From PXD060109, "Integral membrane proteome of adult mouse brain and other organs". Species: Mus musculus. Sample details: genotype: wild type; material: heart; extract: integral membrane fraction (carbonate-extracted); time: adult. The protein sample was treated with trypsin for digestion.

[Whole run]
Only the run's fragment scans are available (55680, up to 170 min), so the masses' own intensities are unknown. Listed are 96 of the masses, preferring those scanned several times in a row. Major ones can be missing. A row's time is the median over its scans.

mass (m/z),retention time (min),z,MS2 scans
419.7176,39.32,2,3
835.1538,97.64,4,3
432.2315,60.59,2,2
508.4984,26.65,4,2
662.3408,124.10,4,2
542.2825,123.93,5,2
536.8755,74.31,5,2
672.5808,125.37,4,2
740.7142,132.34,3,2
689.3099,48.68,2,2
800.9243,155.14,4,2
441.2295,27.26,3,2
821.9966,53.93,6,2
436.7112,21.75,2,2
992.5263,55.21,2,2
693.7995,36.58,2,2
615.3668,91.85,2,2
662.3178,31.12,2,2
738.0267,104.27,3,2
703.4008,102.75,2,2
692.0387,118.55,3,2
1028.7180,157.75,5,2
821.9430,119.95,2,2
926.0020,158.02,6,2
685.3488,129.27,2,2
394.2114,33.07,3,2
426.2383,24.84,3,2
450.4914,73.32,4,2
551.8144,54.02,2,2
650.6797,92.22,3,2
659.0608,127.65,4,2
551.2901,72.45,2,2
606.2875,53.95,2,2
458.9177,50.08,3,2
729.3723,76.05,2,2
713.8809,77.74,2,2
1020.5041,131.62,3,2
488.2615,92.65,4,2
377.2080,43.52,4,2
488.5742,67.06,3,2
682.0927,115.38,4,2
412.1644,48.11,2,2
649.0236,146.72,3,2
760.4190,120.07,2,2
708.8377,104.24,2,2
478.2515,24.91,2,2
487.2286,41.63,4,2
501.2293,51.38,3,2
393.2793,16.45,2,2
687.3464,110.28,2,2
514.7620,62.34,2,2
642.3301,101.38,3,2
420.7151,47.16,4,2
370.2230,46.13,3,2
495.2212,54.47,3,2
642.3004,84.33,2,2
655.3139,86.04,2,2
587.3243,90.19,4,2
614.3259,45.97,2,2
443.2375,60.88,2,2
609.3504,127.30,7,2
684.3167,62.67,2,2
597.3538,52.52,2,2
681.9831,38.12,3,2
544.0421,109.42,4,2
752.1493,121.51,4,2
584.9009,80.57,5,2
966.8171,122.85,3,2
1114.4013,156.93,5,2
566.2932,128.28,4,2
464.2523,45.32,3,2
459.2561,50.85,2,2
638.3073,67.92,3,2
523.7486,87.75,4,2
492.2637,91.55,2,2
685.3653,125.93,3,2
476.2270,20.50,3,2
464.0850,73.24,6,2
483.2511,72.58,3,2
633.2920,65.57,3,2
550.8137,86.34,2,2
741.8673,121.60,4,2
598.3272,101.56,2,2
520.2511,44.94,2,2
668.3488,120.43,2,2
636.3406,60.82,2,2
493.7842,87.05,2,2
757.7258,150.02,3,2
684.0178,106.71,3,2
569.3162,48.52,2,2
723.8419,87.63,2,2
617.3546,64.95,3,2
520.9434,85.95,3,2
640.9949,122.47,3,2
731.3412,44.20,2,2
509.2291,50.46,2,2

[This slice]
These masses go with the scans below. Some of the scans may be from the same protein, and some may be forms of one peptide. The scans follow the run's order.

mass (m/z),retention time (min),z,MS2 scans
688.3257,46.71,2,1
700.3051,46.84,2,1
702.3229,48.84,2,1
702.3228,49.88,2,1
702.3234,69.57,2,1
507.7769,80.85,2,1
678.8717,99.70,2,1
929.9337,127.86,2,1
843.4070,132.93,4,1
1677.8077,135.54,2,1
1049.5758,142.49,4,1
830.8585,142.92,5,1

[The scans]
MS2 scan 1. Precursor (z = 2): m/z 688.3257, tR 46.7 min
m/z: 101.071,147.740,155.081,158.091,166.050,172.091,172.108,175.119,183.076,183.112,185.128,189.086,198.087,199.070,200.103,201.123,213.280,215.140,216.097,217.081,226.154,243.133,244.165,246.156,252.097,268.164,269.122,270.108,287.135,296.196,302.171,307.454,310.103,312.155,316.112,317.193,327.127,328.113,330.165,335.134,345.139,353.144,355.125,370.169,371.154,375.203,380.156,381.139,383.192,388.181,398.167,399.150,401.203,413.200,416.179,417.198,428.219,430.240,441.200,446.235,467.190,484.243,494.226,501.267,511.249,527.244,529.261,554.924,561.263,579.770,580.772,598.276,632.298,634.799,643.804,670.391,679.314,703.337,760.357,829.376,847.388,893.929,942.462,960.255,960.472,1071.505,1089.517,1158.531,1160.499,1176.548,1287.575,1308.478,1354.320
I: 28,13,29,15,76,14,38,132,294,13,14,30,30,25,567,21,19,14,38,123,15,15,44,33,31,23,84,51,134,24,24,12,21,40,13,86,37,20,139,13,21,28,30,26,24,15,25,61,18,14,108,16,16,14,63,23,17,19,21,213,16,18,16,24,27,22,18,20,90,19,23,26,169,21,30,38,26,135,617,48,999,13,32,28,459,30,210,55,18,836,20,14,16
Call: AQSELSGAADEAAR, 99%
Protein: ATP synthase F(1) complex subunit delta, mitochondrial (Atp5f1d, Q9D3D9)
Assignments: 101.071: imm Q, 158.091: y1-NH3, 172.108: a2, 175.119: y1, 183.076: b2-NH3, 183.112: int(LS-H2O), 189.086: int(SE-CO), 198.087: int(QS-H2O), 199.070: int(SE-H2O), 200.103: b2, 201.123: int(LS), 215.140: int(EL-CO), 216.097: int(QS), 217.081: int(SE), 243.133: int(EL), 246.156: y2, 269.122: b3-H2O, 270.108: b3-NH3, 287.135: b3, 312.155: int(SEL-H2O), 316.112: int(ADE), 317.193: y3, 327.127: int(QSE-H2O), 330.165: int(SEL), 345.139: int(QSE), 388.181: a4, 398.167: b4-H2O, 399.150: b4-NH3, 416.179: b4, 417.198: int(SELS), 446.235: y4, 501.267: a5, 511.249: b5-H2O, 529.261: b5, 561.263: y5, 579.770: y12-H2O^2, 598.276: b6-H2O, 632.298: y6, 643.804: y13-H2O^2, 679.314: precursor-H2O^2, 703.337: y7, 760.357: y8, 829.376: y9-H2O, 847.388: y9, 942.462: y10-H2O, 960.472: y10, 1071.505: y11-H2O, 1089.517: y11, 1158.531: y12-H2O, 1176.548: y12, 1287.575: y13-NH3

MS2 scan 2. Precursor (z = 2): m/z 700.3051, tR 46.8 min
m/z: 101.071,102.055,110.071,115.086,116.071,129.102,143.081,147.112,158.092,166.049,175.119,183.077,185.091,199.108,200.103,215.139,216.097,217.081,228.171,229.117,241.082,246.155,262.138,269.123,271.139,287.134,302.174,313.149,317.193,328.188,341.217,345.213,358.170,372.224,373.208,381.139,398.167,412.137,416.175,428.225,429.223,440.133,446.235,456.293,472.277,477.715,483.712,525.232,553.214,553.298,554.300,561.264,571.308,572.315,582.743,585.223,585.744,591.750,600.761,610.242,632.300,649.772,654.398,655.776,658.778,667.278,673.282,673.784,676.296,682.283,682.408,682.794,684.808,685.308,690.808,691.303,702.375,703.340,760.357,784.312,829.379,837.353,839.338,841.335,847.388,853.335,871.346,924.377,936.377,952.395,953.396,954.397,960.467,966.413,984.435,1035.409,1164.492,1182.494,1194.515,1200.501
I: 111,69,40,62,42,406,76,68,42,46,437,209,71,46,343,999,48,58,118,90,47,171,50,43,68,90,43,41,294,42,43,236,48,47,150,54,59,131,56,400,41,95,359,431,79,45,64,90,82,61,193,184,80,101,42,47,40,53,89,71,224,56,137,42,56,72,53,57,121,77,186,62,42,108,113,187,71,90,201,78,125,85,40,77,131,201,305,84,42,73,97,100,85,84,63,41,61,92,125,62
Compared with scan 1, this peptide measures about 23.96 Da heavier. The peaks in common include scan 1's y3, y4, y5, y6, y7, y8, y9 and y10. Moved by the same mass: that scan's b4 to 440.133, b5 to 553.214, y12 to 1200.501.
Call: AQSELSGAADEAAR with an aluminium ion in place of three protons (+23.958 Da); the site is not settled, 90%
Protein: ATP synthase F(1) complex subunit delta, mitochondrial (Atp5f1d, Q9D3D9)
Assignments: 101.071: imm Q, 102.055: imm E, 158.092: y1-NH3, 175.119: y1, 183.077: b2-NH3, 200.103: b2, 216.097: int(SGA), 246.155: y2, 269.123: b3-H2O, 287.134: b3, 317.193: y3, 412.137: a4, 428.225: y4-H2O, 440.133: b4, 446.235: y4, 553.214: b5, 561.264: y5, 591.750: y12-H2O^2, 600.761: y12^2, 632.300: y6, 655.776: y13-H2O^2, 691.303: precursor-H2O^2, 703.340: y7, 760.357: y8, 829.379: y9-H2O, 839.338: b9, 847.388: y9, 936.377: b10-H2O, 960.467: y10, 1182.494: y12-H2O, 1200.501: y12

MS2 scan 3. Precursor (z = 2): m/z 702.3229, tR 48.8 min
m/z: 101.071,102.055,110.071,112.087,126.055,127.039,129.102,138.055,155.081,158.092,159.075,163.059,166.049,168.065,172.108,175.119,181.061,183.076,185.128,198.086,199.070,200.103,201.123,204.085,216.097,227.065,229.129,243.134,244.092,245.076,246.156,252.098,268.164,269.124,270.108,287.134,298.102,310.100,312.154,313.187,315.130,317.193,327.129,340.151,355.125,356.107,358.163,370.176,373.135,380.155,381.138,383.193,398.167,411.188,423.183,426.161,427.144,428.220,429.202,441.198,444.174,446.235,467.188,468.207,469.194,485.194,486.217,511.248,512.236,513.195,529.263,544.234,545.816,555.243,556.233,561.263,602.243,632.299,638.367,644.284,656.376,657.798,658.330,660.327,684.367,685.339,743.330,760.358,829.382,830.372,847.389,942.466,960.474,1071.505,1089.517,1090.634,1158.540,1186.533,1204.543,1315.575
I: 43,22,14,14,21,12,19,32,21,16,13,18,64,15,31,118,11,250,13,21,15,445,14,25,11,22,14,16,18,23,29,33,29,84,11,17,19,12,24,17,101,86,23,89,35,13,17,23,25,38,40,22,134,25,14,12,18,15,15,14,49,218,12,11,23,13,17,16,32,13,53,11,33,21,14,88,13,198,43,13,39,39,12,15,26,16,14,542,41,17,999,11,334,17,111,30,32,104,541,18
Compared with scan 1, the neutral mass is about 27.99 Da heavier. Shared peaks include that scan's y3, y4, y5, y6, y8, y9, y10 and y11. Moved by the same mass: scan 1's b3 to 315.130, b4 to 444.174, y12 to 1204.543.
Call: AQS(fo)ELSGAADEAAR, 90%
Protein: ATP synthase F(1) complex subunit delta, mitochondrial (Atp5f1d, Q9D3D9)
Assignments: 101.071: imm Q, 102.055: imm E, 112.087: imm R-NH3, 158.092: y1-NH3, 172.108: a2, 175.119: y1, 183.076: b2-NH3, 198.086: int(SGA-H2O), 200.103: b2, 201.123: int(LS), 216.097: int(SGA), 227.065: int(S(fo)E-H2O), 229.129: y2-NH3, 243.134: int(EL), 244.092: int(QS(fo)), 245.076: int(S(fo)E), 246.156: y2, 287.134: a3, 298.102: b3-NH3, 315.130: b3, 317.193: y3, 340.151: int(S(fo)EL-H2O), 355.125: int(QS(fo)E-H2O), 358.163: int(S(fo)EL), 373.135: int(QS(fo)E), 426.161: b4-H2O, 427.144: b4-NH3, 428.220: y4-H2O, 444.174: b4, 446.235: y4, 486.217: int(QS(fo)EL), 544.234: y5-NH3, 561.263: y5, 632.299: y6, 644.284: b6, 657.798: y13-H2O^2, 743.330: y8-NH3, 760.358: y8, 829.382: y9-H2O, 847.389: y9, 942.466: y10-H2O, 960.474: y10, 1071.505: y11-H2O, 1089.517: y11, 1186.533: y12-H2O, 1204.543: y12, 1315.575: y13-NH3

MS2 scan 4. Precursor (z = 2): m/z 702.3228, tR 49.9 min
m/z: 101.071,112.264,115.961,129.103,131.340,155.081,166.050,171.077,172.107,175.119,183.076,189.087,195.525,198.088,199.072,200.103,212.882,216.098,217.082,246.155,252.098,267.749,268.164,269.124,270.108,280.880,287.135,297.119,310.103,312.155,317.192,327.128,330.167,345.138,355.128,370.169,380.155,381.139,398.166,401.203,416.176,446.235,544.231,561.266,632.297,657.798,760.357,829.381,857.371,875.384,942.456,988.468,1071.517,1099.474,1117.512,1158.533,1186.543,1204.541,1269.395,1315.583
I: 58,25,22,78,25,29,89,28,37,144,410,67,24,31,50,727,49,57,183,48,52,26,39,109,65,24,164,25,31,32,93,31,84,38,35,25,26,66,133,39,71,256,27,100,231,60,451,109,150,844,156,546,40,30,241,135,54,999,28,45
Same precursor as scan 3. A modification may sit on another residue here, which would move the fragments between the two sites. The peaks in common include that scan's y1, y2, y3, y4, y5, y6, y8 and y12.
Call: AQSELS(fo)GAADEAAR, 90%
Protein: ATP synthase F(1) complex subunit delta, mitochondrial (Atp5f1d, Q9D3D9)
Assignments: 101.071: imm Q, 172.107: a2, 175.119: y1, 183.076: b2-NH3, 189.087: int(SE-CO), 198.088: int(QS-H2O), 199.072: int(SE-H2O), 200.103: b2, 216.098: int(QS), 217.082: int(SE), 246.155: y2, 269.124: b3-H2O, 270.108: b3-NH3, 287.135: b3, 312.155: int(SEL-H2O), 317.192: y3, 327.128: int(QSE-H2O), 330.167: int(SEL), 345.138: int(QSE), 398.166: b4-H2O, 416.176: b4, 446.235: y4, 544.231: y5-NH3, 561.266: y5, 632.297: y6, 657.798: y13-H2O^2, 760.357: y8, 857.371: y9-H2O, 875.384: y9, 988.468: y10, 1117.512: y11, 1204.541: y12, 1315.583: y13-NH3

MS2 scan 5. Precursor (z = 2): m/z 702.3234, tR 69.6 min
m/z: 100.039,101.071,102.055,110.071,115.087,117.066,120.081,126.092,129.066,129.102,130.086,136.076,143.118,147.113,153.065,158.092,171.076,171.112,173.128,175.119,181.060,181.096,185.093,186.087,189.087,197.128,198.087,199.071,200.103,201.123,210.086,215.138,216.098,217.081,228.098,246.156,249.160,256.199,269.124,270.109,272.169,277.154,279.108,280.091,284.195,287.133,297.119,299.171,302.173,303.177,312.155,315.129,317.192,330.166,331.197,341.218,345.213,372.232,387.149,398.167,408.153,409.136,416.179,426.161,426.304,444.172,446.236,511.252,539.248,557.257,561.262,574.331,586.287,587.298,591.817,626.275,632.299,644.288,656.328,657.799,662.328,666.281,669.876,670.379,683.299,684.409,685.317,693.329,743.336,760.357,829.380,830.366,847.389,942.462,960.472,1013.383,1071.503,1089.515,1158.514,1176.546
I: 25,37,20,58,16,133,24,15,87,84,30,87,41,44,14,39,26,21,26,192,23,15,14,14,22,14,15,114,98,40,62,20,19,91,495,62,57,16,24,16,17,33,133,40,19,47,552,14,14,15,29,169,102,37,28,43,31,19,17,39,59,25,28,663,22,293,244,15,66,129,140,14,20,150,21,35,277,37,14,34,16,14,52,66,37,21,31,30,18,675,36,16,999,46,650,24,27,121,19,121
Same precursor as scan 3, but 21 min later. A modification may sit on another residue here, which would move the fragments between the two sites. Recurring here: that scan's y3, y4, y5, y6, y8, y9, y10 and y11.
Call: (fo)-AQSELSGAADEAAR, 90%
Protein: ATP synthase F(1) complex subunit delta, mitochondrial (Atp5f1d, Q9D3D9)
Assignments: 100.039: b1, 101.071: imm Q, 102.055: imm E, 129.066: int(GA), 158.092: y1-NH3, 173.128: int(LS-CO), 175.119: y1, 189.087: int(SE-CO), 198.087: int(QS-H2O), 199.071: int(SE-H2O), 200.103: a2, 201.123: int(LS), 210.086: b2-H2O, 216.098: int(QS), 217.081: int(SE), 228.098: b2, 246.156: y2, 287.133: a3, 297.119: b3-H2O, 312.155: int(SEL-H2O), 315.129: b3, 317.192: y3, 330.166: int(SEL), 387.149: int(AADE), 416.179: a4, 426.161: b4-H2O, 444.172: b4, 446.236: y4, 539.248: b5-H2O, 557.257: b5, 561.262: y5, 626.275: b6-H2O, 632.299: y6, 644.288: b6, 683.299: b7-H2O, 743.336: y8-NH3, 760.357: y8, 829.380: y9-H2O, 830.366: y9-NH3, 847.389: y9, 942.462: y10-H2O, 960.472: y10, 1071.503: y11-H2O, 1089.515: y11, 1176.546: y12

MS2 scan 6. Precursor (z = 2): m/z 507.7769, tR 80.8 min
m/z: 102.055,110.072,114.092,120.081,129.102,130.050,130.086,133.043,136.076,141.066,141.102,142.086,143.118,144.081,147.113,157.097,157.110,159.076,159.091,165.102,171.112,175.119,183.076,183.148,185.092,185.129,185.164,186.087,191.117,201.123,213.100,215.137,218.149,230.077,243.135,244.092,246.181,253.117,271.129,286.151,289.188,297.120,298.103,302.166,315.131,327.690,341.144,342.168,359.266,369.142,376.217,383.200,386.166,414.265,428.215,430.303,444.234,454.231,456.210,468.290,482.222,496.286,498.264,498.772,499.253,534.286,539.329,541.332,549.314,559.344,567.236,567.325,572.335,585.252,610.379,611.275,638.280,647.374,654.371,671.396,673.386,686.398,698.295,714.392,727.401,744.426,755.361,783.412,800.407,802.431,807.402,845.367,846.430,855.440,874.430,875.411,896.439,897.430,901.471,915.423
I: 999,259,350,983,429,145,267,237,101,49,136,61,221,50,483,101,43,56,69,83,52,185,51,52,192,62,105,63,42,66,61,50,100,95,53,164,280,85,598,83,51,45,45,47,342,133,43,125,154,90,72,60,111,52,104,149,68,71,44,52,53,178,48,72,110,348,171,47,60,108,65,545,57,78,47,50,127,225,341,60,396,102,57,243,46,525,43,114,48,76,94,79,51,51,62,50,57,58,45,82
Call: (fo)-IEANEALVK, 85%
Protein: ATP synthase F(1) complex subunit delta, mitochondrial (Atp5f1d, Q9D3D9)
Assignments: 102.055: imm E, 114.092: a1, 129.102: y1-H2O, 130.086: y1-NH3, 142.086: b1, 147.113: y1, 243.135: a2, 246.181: y2, 253.117: b2-H2O, 271.129: b2, 297.120: int(EAN-H2O), 315.131: int(EAN), 342.168: b3, 359.266: y3, 386.166: int(ANEA), 428.215: a4, 430.303: y4, 456.210: b4, 498.772: precursor-H2O^2, 541.332: y5-H2O, 559.344: y5, 567.236: b5-H2O, 585.252: b5, 638.280: b6-H2O, 673.386: y6, 727.401: y7-NH3, 744.426: y7

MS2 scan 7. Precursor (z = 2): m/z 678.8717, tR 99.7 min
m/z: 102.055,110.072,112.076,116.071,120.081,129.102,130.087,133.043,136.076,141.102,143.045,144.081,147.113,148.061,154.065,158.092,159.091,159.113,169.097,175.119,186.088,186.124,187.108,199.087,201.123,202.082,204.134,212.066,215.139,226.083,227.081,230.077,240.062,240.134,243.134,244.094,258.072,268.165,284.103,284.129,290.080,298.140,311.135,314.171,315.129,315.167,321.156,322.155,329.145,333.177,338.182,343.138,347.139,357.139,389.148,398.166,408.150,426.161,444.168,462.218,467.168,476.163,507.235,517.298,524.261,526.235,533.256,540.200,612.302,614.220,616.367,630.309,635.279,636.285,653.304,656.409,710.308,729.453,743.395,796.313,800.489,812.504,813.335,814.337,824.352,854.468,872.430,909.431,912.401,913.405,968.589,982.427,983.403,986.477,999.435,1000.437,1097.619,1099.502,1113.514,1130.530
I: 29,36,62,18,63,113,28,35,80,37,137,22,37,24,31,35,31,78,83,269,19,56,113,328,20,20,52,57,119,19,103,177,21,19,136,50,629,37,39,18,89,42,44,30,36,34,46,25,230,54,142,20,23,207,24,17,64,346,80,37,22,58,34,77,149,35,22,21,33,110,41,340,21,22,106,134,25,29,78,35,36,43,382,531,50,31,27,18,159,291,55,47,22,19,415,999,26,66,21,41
Call: IEANEALVK(cam)ALE, 40%
Protein: ATP synthase F(1) complex subunit delta, mitochondrial (Atp5f1d, Q9D3D9), if the peptide is right
Assignments: 102.055: imm E, 148.061: y1, 215.139: a2, 243.134: b2, 314.171: b3, 517.298: y4, 616.367: y5, 729.453: y6, 800.489: y7

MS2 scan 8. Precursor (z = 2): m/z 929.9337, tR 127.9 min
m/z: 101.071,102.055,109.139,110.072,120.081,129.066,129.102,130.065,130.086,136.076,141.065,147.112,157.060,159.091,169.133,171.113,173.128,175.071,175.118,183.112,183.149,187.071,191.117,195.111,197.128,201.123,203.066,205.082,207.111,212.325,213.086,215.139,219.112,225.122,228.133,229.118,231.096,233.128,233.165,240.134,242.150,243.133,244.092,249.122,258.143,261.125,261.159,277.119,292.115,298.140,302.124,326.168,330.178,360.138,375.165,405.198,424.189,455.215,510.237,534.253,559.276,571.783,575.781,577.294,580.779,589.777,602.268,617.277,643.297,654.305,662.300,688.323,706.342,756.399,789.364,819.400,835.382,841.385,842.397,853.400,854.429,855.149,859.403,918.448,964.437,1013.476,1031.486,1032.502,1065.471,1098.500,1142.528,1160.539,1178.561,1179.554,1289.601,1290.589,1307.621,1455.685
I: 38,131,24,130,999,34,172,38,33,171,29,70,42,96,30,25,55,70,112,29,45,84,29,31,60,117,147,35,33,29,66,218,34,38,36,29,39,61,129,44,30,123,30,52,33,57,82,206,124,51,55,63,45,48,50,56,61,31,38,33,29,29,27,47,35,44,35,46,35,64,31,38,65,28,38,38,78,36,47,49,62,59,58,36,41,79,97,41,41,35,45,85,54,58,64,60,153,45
Call: ELTEEKETAFEFLSS(fo)A, 85%
Protein: Malate dehydrogenase, cytoplasmic (Mdh1, P14152)
Assignments: 102.055: a1, 120.081: imm F, 173.128: int(LS-CO), 175.071: int(SS(fo)-CO), 183.112: int(LS-H2O), 187.071: y2-H2O, 191.117: int(AF-CO), 201.123: int(LS), 203.066: int(SS(fo)), 205.082: y2, 213.086: int(TE-H2O), 215.139: a2, 219.112: int(AF), 225.122: b2-H2O, 231.096: int(TE), 233.165: int(FL-CO), 240.134: int(EK-H2O), 243.133: b2, 249.122: int(FE-CO), 258.143: int(EK), 261.159: int(FL), 277.119: int(FE), 292.115: y3, 326.168: b3-H2O, 360.138: int(TEE), 405.198: y4, 424.189: int(FEF), 455.215: b4-H2O, 534.253: y5-H2O, 580.779: b10-H2O^2, 589.777: b10^2, 602.268: b5, 654.305: b11^2, 841.385: b7-H2O, 859.403: b7, 1013.476: b9-H2O, 1031.486: b9, 1160.539: b10-H2O, 1178.561: b10, 1289.601: b11-H2O, 1290.589: b11-NH3, 1307.621: b11

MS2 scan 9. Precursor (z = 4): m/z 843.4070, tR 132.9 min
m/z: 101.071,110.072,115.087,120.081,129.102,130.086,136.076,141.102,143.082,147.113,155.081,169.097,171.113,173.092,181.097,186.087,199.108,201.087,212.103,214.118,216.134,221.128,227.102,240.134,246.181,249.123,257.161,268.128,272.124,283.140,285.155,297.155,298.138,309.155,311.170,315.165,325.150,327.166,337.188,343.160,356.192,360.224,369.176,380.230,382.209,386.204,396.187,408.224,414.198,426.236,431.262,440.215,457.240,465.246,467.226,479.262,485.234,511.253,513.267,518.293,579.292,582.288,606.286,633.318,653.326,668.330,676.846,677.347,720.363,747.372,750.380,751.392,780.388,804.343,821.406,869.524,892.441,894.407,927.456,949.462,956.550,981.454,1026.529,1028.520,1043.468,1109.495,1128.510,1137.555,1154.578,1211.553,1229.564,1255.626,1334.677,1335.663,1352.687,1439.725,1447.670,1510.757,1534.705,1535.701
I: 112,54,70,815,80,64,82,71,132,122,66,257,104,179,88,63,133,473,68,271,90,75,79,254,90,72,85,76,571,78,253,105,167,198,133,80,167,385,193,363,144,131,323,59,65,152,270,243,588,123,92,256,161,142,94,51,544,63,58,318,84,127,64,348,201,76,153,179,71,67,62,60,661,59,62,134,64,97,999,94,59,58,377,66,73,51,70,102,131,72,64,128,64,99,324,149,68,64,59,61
Call: AEAAAAPAPAAGP(ox)GQMSFTFASPTQVFFDSANVK, 65% or AEAAAAPAPAAGPGQM(ox)SFTFASPTQVFFDSANVK, 35%
Protein: ATP synthase F(1) complex subunit delta, mitochondrial (Atp5f1d, Q9D3D9)
Assignments (top candidate): 101.071: imm Q, 115.087: int(AA-CO), 120.081: imm F, 129.102: y1-H2O, 130.086: y1-NH3, 141.102: int(AP-CO), 143.082: int(AA), 147.113: y1, 169.097: int(AP), 171.113: int(PT-CO), 173.092: a2, 181.097: int(PT-H2O), 186.087: int(GQ), 199.108: int(PT), 201.087: b2, 214.118: int(NV), 216.134: y4^2, 221.128: int(FT-CO), 240.134: int(AAP), 246.181: y2, 249.123: int(FT), 272.124: b3, 285.155: int(ANV), 297.155: int(PAAG), 309.155: int(PTQ-H2O), 311.170: int(AAAP), 315.165: a4, 325.150: b4-H2O, 327.166: int(PTQ), 337.188: int(APAP), 343.160: b4, 360.224: y3, 386.204: a5, 396.187: b5-H2O, 408.224: int(PAPAA), 414.198: b5, 426.236: int(PTQV), 431.262: y4, 457.240: a6, 465.246: int(PAPAAG), 467.226: b6-H2O, 485.234: b6, 518.293: y5, 582.288: b7, 633.318: y6, 653.326: b8, 668.330: y12-NH3^2, 676.846: y12^2, 677.347: y12^2 iso1, 720.363: y13^2, 747.372: y14-NH3^2, 750.380: b9, 780.388: y7, 821.406: b10, 892.441: b11, 927.456: y8, 949.462: b12, 1026.529: y9, 1137.555: y10-NH3, 1154.578: y10, 1255.626: y11, 1334.677: y12-H2O, 1335.663: y12-NH3, 1352.687: y12, 1439.725: y13, 1447.670: b17-H2O, 1510.757: y14

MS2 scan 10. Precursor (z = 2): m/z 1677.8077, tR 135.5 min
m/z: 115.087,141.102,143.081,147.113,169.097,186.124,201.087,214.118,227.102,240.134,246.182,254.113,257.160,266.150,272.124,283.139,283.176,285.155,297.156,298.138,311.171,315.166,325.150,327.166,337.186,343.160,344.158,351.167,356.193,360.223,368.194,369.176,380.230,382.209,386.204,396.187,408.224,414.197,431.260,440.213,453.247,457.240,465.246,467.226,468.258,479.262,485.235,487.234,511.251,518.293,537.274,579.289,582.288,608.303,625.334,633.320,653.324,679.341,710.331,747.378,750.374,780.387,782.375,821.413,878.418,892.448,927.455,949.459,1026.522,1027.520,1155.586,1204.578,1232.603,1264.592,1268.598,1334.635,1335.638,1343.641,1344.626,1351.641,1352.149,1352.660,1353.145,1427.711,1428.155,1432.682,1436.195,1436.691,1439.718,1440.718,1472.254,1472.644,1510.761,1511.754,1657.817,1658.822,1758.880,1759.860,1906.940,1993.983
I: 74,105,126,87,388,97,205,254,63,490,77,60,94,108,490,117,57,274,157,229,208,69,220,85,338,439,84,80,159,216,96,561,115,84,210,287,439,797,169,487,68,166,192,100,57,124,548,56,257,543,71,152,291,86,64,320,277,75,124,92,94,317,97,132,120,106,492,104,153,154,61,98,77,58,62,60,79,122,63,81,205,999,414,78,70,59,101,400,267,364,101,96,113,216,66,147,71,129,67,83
Call: AEAAAAPAPAAGPGQMSFTFASPTQVFFDSANVK, 99%
Protein: ATP synthase F(1) complex subunit delta, mitochondrial (Atp5f1d, Q9D3D9)
Assignments: 115.087: int(AA-CO), 141.102: int(AP-CO), 143.081: int(AA), 147.113: y1, 169.097: int(AP), 186.124: int(NV-CO), 201.087: b2, 214.118: int(NV), 240.134: int(AAP), 246.182: y2, 254.113: b3-H2O, 266.150: int(PAP), 272.124: b3, 283.139: int(PGQ), 285.155: int(ANV), 297.156: int(PAAG), 311.171: int(AAAP), 315.166: a4, 325.150: b4-H2O, 327.166: int(PTQ), 337.186: int(APAP), 343.160: b4, 360.223: y3, 386.204: a5, 396.187: b5-H2O, 408.224: int(PAPAA), 414.197: b5, 431.260: y4, 457.240: a6, 465.246: int(PAPAAG), 467.226: b6-H2O, 485.235: b6, 518.293: y5, 582.288: b7, 625.334: a8, 633.320: y6, 653.324: b8, 750.374: b9, 780.387: y7, 821.413: b10, 892.448: b11, 927.455: y8, 1026.522: y9, 1027.520: y9 iso1, 1344.626: b16-H2O, 1351.641: y26^2, 1352.149: y26^2 iso1, 1439.718: y13, 1440.718: y13 iso1, 1510.761: y14, 1657.817: y15, 1758.880: y16

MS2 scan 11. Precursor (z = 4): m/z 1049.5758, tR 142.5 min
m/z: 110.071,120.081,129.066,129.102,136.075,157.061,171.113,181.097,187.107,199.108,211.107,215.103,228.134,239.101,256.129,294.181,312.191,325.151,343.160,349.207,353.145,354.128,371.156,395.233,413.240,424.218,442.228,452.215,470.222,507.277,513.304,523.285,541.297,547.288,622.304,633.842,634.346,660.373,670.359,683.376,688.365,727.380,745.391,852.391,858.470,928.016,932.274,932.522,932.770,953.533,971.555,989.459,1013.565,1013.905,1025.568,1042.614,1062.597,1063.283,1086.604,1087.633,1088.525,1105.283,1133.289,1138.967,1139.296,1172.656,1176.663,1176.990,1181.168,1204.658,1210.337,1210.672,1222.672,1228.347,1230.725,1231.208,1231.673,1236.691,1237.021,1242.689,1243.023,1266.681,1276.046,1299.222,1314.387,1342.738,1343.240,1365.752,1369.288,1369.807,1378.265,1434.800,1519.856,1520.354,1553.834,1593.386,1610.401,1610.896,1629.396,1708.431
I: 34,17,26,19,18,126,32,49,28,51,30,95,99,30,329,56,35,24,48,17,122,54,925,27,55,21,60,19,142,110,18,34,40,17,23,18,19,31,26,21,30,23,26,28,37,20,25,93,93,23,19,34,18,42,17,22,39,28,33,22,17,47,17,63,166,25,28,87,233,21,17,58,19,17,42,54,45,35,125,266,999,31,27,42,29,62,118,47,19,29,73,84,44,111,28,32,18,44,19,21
Call: (fo)-QVDVPTLTGAFGILASHVPTLQVLRPGLVVVHTEDGTTTK, 80%
Protein: ATP synthase F(1) complex subunit delta, mitochondrial (Atp5f1d, Q9D3D9), if the peptide is right
Assignments: 110.071: imm H, 120.081: imm F, 129.066: a1, 129.102: y1-H2O, 157.061: b1, 171.113: int(GI), 181.097: int(PT-H2O), 187.107: int(VD-CO), 199.108: int(PT), 215.103: int(VD), 228.134: a2, 239.101: b2-NH3, 256.129: b2, 294.181: int(PTL-H2O), 312.191: int(PTL), 343.160: a3, 349.207: y3, 353.145: b3-H2O, 354.128: b3-NH3, 371.156: b3, 413.240: int(PTLT), 442.228: a4, 452.215: b4-H2O, 470.222: b4, 507.277: y5, 541.297: int(PTLTGA), 622.304: y6, 852.391: y8, 989.459: y9, 1013.565: y29^3, 1013.905: y29^3 iso1, 1025.568: y19^2, 1062.597: y30^3, 1088.525: y10, 1105.283: y32^3, 1138.967: y33^3, 1139.296: y33^3 iso1, 1172.656: y22-NH3^2, 1176.663: y34^3, 1176.990: y34^3 iso1, 1181.168: y22^2, 1210.337: y35^3, 1210.672: y35^3 iso1, 1242.689: y36^3, 1243.023: y36^3 iso1, 1299.222: y24^2, 1342.738: y25^2, 1343.240: y25^2 iso1, 1378.265: y26^2, 1434.800: y27^2, 1519.856: y29^2, 1520.354: y29^2 iso1, 1553.834: y15, 1593.386: y30^2

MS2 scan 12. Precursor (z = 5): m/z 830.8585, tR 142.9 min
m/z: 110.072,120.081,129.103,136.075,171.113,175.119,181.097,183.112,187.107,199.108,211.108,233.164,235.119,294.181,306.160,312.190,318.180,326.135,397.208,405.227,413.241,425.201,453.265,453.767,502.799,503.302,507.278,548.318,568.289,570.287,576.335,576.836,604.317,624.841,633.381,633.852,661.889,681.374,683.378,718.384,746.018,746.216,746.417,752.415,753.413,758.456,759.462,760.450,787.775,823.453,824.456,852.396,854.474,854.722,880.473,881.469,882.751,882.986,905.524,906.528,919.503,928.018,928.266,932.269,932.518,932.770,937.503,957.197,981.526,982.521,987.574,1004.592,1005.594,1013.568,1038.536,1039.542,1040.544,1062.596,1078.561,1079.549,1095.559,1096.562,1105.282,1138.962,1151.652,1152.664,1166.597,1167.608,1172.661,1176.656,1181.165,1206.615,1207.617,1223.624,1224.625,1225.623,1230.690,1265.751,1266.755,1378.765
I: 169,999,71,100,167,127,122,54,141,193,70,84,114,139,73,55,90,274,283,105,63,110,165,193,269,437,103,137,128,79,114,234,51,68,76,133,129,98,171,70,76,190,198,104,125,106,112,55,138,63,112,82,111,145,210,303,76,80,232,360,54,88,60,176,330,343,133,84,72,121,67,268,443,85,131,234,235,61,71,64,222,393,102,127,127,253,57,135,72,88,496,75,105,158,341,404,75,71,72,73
Call: (pyro)-QVDVPTLTGAFGILASHVPTLQVLRPGLVVVHTEDGTTTK, 90%
Protein: ATP synthase F(1) complex subunit delta, mitochondrial (Atp5f1d, Q9D3D9)
Assignments: 110.072: imm H, 120.081: imm F, 129.103: y1-H2O, 183.112: a2, 211.108: b2, 294.181: int(PTL-H2O), 312.190: int(PTL), 318.180: int(FGI), 326.135: b3, 397.208: a4, 413.241: int(PTLT), 425.201: b4, 507.278: y5, 718.384: b7-H2O, 787.775: y22^3, 852.396: y8, 1013.568: y29^3, 1062.596: y30^3, 1105.282: y32^3, 1138.962: y33^3, 1172.661: y22-NH3^2, 1176.656: y34^3, 1181.165: y22^2, 1230.690: y23^2

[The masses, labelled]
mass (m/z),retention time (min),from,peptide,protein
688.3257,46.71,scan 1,AQSELSGAADEAAR,Atp5f1d
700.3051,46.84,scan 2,AQSELSGAADEAAR + an aluminium ion in place of three protons (+23.958 Da) (site open),Atp5f1d
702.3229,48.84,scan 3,AQS(fo)ELSGAADEAAR,Atp5f1d
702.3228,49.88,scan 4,AQSELS(fo)GAADEAAR,Atp5f1d
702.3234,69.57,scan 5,(fo)-AQSELSGAADEAAR,Atp5f1d
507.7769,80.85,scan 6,(fo)-IEANEALVK,Atp5f1d
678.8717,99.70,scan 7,IEANEALVK(cam)ALE (only a guess),"Atp5f1d, if the peptide is right"
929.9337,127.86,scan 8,ELTEEKETAFEFLSS(fo)A,Mdh1
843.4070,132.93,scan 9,AEAAAAPAPAAGP(ox)GQMSFTFASPTQVFFDSANVK (site uncertain),Atp5f1d
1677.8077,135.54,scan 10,AEAAAAPAPAAGPGQMSFTFASPTQVFFDSANVK,Atp5f1d
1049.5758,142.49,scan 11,(fo)-QVDVPTLTGAFGILASHVPTLQVLRPGLVVVHTEDGTTTK (uncertain),"Atp5f1d, if the peptide is right"
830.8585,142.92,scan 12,(pyro)-QVDVPTLTGAFGILASHVPTLQVLRPGLVVVHTEDGTTTK,Atp5f1d

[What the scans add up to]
- Scans 1, 2, 3, 4, 5, 6, 9, 10 and 12: 4 peptides of ATP synthase F(1) complex subunit delta, mitochondrial (Atp5f1d, Q9D3D9). These scans cover residues 23-96, 137-150 and 157-165 of its 168 residues. Scans 7 and 11 may belong here too.